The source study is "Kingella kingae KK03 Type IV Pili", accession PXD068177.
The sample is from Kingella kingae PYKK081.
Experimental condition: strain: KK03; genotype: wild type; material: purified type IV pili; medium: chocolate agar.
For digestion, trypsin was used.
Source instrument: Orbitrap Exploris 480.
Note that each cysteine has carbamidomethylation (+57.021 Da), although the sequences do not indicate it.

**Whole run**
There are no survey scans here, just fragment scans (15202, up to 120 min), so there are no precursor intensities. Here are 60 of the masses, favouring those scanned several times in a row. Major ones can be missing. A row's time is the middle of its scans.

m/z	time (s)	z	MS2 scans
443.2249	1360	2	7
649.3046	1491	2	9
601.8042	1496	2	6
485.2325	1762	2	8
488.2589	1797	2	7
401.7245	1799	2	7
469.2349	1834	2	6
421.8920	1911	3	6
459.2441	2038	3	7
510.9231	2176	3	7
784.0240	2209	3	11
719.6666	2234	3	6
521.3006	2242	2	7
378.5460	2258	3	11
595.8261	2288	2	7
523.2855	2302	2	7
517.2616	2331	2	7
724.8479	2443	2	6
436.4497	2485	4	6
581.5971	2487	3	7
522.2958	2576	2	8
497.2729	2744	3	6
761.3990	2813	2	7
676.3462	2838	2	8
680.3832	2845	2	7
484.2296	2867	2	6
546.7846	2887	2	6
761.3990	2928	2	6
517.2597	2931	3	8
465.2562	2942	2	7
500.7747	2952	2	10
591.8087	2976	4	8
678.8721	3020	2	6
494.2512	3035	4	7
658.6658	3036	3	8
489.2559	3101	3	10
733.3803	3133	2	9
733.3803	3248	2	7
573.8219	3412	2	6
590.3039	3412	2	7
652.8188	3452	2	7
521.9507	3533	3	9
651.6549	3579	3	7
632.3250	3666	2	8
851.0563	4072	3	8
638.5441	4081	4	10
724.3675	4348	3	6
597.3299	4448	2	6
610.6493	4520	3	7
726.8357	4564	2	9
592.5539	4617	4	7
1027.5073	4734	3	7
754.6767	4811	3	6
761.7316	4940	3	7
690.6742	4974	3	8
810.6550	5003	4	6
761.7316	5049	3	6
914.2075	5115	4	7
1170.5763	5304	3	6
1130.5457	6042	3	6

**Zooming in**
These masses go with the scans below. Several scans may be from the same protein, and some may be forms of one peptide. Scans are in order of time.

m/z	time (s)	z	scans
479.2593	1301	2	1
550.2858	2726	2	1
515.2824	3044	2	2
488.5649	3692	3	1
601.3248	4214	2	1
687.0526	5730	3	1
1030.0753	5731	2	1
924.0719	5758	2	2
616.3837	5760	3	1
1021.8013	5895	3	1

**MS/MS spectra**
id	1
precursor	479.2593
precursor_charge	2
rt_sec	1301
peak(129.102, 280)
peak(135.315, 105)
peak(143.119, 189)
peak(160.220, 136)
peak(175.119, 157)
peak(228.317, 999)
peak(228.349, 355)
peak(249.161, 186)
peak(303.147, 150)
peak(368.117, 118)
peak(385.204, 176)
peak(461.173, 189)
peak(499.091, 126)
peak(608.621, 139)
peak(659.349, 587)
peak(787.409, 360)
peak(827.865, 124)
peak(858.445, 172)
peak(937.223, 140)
Peptide matches:
1. VAQEQNLR [0.90]
Interpreted peaks:
175.119: y(1)
659.349: y(5)
787.409: y(6)
858.445: y(7)
385.204: y(6)-18^2+
143.119: a(2)

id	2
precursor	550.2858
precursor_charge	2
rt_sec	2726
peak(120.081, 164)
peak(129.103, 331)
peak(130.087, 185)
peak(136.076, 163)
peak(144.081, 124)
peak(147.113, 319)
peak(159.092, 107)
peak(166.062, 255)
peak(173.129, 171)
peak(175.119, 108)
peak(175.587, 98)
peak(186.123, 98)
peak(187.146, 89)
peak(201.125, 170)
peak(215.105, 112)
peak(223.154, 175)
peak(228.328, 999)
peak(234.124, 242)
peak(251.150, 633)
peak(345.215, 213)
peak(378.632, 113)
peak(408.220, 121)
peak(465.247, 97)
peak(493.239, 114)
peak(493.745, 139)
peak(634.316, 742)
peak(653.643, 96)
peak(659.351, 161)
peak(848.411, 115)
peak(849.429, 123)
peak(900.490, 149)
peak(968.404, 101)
Peptide matches:
1. LHVDPENFK via the M+1 peak [0.85]
Interpreted peaks:
147.113: y(1)
408.220: y(3)
634.316: y(5)
848.411: y(7)
493.239: y(8)^2+
251.150: b(2)
465.247: b(4)
129.103: y(1)-18
130.087: y(1)-17
223.154: a(2)
120.081: immonium F
493.745: y(8)^2+ iso1

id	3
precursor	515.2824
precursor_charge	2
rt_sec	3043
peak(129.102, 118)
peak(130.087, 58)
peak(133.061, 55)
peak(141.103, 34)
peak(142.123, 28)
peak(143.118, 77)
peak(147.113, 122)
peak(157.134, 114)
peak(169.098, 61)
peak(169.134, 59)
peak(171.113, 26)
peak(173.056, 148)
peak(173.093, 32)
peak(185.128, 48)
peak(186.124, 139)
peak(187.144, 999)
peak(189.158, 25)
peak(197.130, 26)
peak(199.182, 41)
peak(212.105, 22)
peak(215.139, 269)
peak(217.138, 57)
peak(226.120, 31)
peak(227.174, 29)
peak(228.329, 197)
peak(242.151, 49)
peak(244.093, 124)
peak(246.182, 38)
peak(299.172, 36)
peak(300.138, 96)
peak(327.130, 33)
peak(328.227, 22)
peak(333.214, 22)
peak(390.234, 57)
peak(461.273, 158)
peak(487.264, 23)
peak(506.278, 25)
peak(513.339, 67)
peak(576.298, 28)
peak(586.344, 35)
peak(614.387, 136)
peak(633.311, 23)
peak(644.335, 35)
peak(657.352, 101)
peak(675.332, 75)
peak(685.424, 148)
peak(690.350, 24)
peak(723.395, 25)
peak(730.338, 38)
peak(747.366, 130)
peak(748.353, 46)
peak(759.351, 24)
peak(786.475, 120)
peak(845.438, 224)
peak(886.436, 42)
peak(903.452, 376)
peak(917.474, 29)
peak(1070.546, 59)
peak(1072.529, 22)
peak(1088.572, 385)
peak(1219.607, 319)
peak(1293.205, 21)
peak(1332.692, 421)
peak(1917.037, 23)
Peptide matches:
1. ALGIADGDVAK [0.90]
Interpreted peaks:
147.113: y(1)
675.332: y(7)
845.438: y(9)
185.128: b(2)
242.151: b(3)
129.102: y(1)-18
130.087: y(1)-17
157.134: a(2)
506.278: precursor-18^2+

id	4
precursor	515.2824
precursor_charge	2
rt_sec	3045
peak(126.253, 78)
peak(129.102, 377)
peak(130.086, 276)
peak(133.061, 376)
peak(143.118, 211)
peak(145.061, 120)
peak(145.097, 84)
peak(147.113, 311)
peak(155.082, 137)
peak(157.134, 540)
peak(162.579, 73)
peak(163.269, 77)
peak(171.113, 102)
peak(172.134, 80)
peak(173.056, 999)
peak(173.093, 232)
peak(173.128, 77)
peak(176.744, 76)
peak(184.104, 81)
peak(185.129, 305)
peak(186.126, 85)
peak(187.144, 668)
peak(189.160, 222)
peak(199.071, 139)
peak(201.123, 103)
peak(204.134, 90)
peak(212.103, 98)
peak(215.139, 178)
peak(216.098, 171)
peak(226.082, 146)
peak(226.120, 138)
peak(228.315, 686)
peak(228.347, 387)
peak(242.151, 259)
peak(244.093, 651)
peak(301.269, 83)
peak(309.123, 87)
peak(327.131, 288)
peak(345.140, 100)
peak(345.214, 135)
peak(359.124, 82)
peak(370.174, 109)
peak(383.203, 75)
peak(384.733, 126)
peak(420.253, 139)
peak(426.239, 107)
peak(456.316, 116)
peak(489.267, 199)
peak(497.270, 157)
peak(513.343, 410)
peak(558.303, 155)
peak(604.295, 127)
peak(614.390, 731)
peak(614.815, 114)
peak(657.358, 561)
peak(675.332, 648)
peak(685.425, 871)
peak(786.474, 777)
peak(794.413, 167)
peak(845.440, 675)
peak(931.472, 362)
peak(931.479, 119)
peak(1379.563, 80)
The same precursor as scan 3 and at about the same time. The peaks in common include scan 3's b(2), b(3), y(1), y(7) and y(9).
Peptide matches:
1. ALGIADGDVAK [0.99]
Interpreted peaks:
147.113: y(1)
489.267: y(5)
604.295: y(6)
675.332: y(7)
845.440: y(9)
185.129: b(2)
242.151: b(3)
129.102: y(1)-18
130.086: y(1)-17
201.123: y(2)-17
794.413: b(9)-18
157.134: a(2)
244.093: ADG internal
359.124: ADGD internal

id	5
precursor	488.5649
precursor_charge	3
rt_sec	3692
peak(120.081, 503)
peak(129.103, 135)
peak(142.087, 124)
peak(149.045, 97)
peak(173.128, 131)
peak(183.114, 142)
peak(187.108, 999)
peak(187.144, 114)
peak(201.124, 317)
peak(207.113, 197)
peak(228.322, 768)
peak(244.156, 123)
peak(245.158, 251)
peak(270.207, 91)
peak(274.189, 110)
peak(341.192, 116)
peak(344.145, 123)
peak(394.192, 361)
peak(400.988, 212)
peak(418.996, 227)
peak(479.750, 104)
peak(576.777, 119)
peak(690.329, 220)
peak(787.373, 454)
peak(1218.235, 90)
Peptide matches:
1. DVEVSFPADYHGK [0.90]
Interpreted peaks:
341.192: y(3)
690.329: y(6)
787.373: y(7)
394.192: y(7)^2+
344.145: b(3)
129.103: y(1)-18
187.108: a(2)
120.081: immonium F

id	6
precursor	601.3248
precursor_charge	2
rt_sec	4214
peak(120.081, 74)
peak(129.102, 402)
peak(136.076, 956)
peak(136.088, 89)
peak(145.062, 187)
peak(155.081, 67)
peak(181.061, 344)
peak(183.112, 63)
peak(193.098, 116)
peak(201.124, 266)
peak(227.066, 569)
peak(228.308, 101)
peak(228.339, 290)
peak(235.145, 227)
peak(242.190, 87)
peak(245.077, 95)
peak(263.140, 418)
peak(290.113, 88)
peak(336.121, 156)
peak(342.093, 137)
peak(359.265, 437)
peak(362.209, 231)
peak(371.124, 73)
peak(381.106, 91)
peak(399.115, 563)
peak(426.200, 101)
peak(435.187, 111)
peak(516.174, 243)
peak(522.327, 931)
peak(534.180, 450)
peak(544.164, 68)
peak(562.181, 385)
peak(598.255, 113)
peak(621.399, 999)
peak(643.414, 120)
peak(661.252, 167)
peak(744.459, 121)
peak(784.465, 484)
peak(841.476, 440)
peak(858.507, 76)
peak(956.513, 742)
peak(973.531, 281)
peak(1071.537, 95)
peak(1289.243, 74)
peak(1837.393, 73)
Peptide matches:
1. EVDNTIEILR [0.90]
Interpreted peaks:
643.414: y(5)
744.459: y(6)
858.507: y(7)
973.531: y(8)
841.476: y(7)-17
956.513: y(8)-17
201.124: a(2)

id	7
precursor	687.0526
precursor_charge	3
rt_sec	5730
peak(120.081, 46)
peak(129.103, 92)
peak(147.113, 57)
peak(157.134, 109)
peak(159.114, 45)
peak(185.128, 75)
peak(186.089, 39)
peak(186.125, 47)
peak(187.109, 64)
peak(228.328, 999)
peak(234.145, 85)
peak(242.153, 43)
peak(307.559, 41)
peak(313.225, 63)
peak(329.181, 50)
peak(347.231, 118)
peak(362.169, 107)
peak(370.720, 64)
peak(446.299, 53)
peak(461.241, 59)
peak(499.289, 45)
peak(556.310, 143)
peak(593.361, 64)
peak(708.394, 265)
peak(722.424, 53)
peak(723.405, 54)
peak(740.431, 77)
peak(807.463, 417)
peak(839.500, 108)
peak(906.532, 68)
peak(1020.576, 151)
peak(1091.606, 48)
Peptide matches:
1. LAGVTNLAVEANVVDFVLSK [0.99]
Interpreted peaks:
147.113: y(1)
234.145: y(2)
347.231: y(3)
446.299: y(4)
593.361: y(5)
708.394: y(6)
807.463: y(7)
906.532: y(8)
1020.576: y(9)
1091.606: y(10)
185.128: b(2)
242.153: b(3)
556.310: b(6)
740.431: b(8)
839.500: b(9)
129.103: y(1)-18
722.424: b(8)-18
723.405: b(8)-17
157.134: a(2)
186.089: AN internal
329.181: TNL internal
362.169: VDF internal
461.241: VVDF internal
120.081: immonium F

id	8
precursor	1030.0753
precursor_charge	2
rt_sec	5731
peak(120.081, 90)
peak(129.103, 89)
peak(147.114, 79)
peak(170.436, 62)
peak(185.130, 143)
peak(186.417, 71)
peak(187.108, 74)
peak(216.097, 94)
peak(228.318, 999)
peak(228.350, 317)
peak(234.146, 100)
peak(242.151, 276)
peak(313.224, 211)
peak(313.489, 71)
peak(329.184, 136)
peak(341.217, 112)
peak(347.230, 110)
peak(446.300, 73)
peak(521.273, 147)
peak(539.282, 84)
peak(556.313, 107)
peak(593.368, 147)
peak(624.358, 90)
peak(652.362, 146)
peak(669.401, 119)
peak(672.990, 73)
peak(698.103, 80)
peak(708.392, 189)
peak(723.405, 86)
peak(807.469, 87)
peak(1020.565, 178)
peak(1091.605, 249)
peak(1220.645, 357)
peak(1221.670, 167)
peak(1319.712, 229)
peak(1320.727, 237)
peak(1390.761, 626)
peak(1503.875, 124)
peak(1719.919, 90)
The same neutral mass as scan 7, at another charge and at about the same time. Shared peaks include that scan's y(2), y(3), y(4), y(5), y(6), y(7), y(9) and y(10).
Peptide matches:
1. LAGVTNLAVEANVVDFVLSK [0.99]
Interpreted peaks:
147.114: y(1)
234.146: y(2)
347.230: y(3)
446.300: y(4)
593.368: y(5)
708.392: y(6)
807.469: y(7)
1020.565: y(9)
1091.605: y(10)
1220.645: y(11)
1319.712: y(12)
1390.761: y(13)
185.130: b(2)
242.151: b(3)
341.217: b(4)
556.313: b(6)
669.401: b(7)
129.103: y(1)-18
539.282: b(6)-17
652.362: b(7)-17
723.405: b(8)-17
313.224: a(4)
216.097: TN internal
329.184: TNL internal
120.081: immonium F
1320.727: y(12) iso1

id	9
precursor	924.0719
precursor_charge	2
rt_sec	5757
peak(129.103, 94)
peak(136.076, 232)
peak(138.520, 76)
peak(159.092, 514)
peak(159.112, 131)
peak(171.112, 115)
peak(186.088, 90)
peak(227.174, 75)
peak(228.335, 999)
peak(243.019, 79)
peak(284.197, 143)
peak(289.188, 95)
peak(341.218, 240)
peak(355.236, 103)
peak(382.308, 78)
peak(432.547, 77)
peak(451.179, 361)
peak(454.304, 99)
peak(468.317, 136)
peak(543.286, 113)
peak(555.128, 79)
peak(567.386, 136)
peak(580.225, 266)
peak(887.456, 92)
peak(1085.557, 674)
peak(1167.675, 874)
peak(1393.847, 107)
Peptide matches:
1. VALGLLLPVIIEQNNLK [0.90]
Interpreted peaks:
1167.675: y(10)
1393.847: y(12)
171.112: b(2)
284.197: b(3)
341.218: b(4)
454.304: b(5)
567.386: b(6)
129.103: y(1)-18
355.236: ALGL internal

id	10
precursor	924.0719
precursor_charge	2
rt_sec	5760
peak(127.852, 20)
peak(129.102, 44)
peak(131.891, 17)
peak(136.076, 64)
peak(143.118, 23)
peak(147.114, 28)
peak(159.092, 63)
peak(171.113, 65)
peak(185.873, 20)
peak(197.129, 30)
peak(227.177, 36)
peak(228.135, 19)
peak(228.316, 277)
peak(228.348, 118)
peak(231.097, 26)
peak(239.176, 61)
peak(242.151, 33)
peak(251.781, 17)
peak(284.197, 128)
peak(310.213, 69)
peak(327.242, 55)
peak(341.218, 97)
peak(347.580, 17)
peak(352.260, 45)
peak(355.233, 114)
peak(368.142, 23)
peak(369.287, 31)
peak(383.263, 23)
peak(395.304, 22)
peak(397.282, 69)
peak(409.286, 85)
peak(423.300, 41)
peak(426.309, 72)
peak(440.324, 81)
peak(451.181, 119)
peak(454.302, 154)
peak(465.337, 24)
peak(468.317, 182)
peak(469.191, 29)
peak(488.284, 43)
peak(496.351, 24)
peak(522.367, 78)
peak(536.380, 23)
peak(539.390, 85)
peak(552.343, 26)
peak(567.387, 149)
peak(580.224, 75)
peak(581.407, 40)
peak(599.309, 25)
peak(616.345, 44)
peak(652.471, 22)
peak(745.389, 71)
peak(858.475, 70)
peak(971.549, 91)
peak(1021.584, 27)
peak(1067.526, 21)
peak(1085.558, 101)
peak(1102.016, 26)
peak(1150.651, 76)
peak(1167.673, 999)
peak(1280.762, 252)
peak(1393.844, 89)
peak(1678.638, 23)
Same precursor as scan 9 and at about the same time. Shared peaks include that scan's b(2), b(3), b(4), b(5), b(6), y(10) and y(12).
Peptide matches:
1. VALGLLLPVIIEQNNLK [0.99]
Interpreted peaks:
147.114: y(1)
488.284: y(4)
616.345: y(5)
745.389: y(6)
858.475: y(7)
971.549: y(8)
1167.673: y(10)
1280.762: y(11)
1393.844: y(12)
171.113: b(2)
284.197: b(3)
341.218: b(4)
454.302: b(5)
567.387: b(6)
129.102: y(1)-18
599.309: y(5)-17
1150.651: y(10)-17
143.118: a(2)
426.309: a(5)
539.390: a(6)
197.129: PV internal
227.177: LL internal
228.135: NL internal
242.151: ALG internal
310.213: LPV internal
355.233: ALGL internal
397.282: LGLL internal
423.300: LLPV internal
552.343: PVIIE internal

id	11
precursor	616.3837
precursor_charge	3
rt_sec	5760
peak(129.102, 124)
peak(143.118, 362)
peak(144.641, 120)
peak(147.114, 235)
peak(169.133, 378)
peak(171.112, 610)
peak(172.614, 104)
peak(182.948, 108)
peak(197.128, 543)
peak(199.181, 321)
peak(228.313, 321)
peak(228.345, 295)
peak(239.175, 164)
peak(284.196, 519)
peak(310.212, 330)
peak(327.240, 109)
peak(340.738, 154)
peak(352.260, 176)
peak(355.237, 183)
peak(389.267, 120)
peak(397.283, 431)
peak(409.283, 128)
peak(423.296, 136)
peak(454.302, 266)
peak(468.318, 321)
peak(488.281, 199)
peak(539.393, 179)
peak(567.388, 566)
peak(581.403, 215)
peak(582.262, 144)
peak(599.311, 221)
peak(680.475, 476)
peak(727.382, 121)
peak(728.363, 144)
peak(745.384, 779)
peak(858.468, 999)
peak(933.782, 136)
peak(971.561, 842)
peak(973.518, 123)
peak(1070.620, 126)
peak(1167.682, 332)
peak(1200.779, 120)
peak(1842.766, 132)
Same neutral mass as scan 9, at another charge and at about the same time. Shared peaks include that scan's b(2), b(3), b(5), b(6) and y(10).
Peptide matches:
1. VALGLLLPVIIEQNNLK [0.99]
Interpreted peaks:
147.114: y(1)
488.281: y(4)
745.384: y(6)
858.468: y(7)
971.561: y(8)
1070.620: y(9)
1167.682: y(10)
171.112: b(2)
284.196: b(3)
454.302: b(5)
567.388: b(6)
680.475: b(7)
129.102: y(1)-18
599.311: y(5)-17
727.382: y(6)-18
728.363: y(6)-17
143.118: a(2)
539.393: a(6)
169.133: PV-28 internal
197.128: PV internal
310.212: LPV internal
355.237: ALGL internal
397.283: LGLL internal
423.296: LLPV internal

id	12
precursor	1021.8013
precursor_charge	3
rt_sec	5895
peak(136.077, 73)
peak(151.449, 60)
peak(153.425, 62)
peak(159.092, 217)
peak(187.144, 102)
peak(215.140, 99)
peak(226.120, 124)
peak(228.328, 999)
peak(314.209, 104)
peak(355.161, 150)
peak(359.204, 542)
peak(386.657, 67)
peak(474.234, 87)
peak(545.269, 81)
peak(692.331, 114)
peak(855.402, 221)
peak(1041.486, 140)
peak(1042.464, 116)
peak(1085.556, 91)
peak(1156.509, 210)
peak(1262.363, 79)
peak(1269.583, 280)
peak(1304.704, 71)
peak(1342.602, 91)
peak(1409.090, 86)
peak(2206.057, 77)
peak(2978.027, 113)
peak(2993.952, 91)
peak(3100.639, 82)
Peptide matches:
1. TLVAEFADSYEDPQEVIDWYFADPSR [0.90]
Interpreted peaks:
359.204: y(3)
474.234: y(4)
545.269: y(5)
692.331: y(6)
855.402: y(7)
1041.486: y(8)
1156.509: y(9)
1269.583: y(10)
215.140: b(2)
314.209: b(3)
187.144: a(2)
226.120: PQ internal
355.161: PQE internal
136.077: immonium Y
159.092: immonium W

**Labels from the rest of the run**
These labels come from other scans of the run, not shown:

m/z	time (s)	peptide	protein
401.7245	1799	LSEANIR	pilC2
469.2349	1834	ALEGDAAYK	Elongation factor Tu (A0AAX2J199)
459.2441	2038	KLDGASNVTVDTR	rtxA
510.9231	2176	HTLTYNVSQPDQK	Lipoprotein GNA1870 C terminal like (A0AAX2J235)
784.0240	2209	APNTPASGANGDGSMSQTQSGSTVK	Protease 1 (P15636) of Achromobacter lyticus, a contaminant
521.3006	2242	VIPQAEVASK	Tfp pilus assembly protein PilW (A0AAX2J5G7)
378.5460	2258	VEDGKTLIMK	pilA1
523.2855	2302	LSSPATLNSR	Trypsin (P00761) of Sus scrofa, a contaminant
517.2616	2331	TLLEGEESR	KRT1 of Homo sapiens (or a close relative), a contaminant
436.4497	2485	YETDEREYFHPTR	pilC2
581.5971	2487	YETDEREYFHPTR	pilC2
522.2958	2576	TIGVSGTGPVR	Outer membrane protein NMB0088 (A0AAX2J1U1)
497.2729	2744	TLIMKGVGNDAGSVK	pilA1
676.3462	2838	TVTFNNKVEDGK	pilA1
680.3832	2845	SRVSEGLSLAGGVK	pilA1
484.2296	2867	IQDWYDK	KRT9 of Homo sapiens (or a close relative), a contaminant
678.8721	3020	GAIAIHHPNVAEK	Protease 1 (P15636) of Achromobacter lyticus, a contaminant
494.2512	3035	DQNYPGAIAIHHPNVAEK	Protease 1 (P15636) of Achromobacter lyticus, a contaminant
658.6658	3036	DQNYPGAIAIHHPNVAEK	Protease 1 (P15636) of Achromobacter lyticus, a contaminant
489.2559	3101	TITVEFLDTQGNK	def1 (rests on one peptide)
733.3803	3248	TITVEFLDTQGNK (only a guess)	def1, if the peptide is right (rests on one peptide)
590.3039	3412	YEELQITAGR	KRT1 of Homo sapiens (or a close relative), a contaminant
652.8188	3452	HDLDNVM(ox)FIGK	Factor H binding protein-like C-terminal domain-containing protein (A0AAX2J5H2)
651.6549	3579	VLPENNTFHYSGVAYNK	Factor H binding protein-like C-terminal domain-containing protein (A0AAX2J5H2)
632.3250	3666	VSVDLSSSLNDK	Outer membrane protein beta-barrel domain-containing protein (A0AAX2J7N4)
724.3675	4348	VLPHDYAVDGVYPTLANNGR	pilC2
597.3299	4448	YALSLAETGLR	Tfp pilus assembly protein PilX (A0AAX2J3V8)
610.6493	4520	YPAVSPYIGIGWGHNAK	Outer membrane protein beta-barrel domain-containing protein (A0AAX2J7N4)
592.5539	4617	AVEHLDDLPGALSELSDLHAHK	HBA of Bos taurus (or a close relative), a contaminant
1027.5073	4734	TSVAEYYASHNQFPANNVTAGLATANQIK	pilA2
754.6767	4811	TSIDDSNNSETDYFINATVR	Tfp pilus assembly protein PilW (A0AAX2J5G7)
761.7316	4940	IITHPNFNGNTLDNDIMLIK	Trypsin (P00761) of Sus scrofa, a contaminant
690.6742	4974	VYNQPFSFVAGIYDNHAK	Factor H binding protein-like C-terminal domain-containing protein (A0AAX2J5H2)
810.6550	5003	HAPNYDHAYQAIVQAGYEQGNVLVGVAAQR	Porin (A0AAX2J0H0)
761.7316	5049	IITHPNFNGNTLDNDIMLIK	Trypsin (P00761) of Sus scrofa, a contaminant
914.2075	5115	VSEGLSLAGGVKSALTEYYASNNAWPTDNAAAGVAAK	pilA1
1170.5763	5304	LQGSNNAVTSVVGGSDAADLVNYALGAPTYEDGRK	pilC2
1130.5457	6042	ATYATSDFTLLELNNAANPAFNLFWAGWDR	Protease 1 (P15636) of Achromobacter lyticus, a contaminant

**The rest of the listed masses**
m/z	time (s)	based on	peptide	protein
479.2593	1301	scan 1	VAQEQNLR	tig
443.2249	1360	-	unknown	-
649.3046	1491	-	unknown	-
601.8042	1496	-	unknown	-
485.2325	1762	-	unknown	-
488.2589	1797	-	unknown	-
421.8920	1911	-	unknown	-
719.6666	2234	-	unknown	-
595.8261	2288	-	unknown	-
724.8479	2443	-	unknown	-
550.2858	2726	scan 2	LHVDPENFK via the M+1 peak	HBB of Bos taurus (or a close relative), a contaminant
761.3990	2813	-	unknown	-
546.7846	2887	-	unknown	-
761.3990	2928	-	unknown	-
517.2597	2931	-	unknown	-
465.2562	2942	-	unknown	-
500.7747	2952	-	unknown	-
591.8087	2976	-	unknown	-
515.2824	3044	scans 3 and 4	ALGIADGDVAK	tig
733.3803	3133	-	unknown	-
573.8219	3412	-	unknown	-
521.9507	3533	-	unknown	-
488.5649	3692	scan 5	DVEVSFPADYHGK	tig
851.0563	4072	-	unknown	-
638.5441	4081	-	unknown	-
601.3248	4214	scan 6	EVDNTIEILR	tig
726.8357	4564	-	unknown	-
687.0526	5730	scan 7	LAGVTNLAVEANVVDFVLSK	tig
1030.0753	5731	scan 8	LAGVTNLAVEANVVDFVLSK	tig
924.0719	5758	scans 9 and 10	VALGLLLPVIIEQNNLK	tig
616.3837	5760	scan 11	VALGLLLPVIIEQNNLK	tig
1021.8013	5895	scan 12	TLVAEFADSYEDPQEVIDWYFADPSR	tig

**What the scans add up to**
- Scans 1, 3, 4, 5, 6, 7, 8, 9, 10, 11 and 12: 7 peptides of Trigger factor (tig, A0AAX2J214). These scans cover residues 74-81, 133-142, 209-221, 252-262, 344-360 and 368-413 of its 431 residues.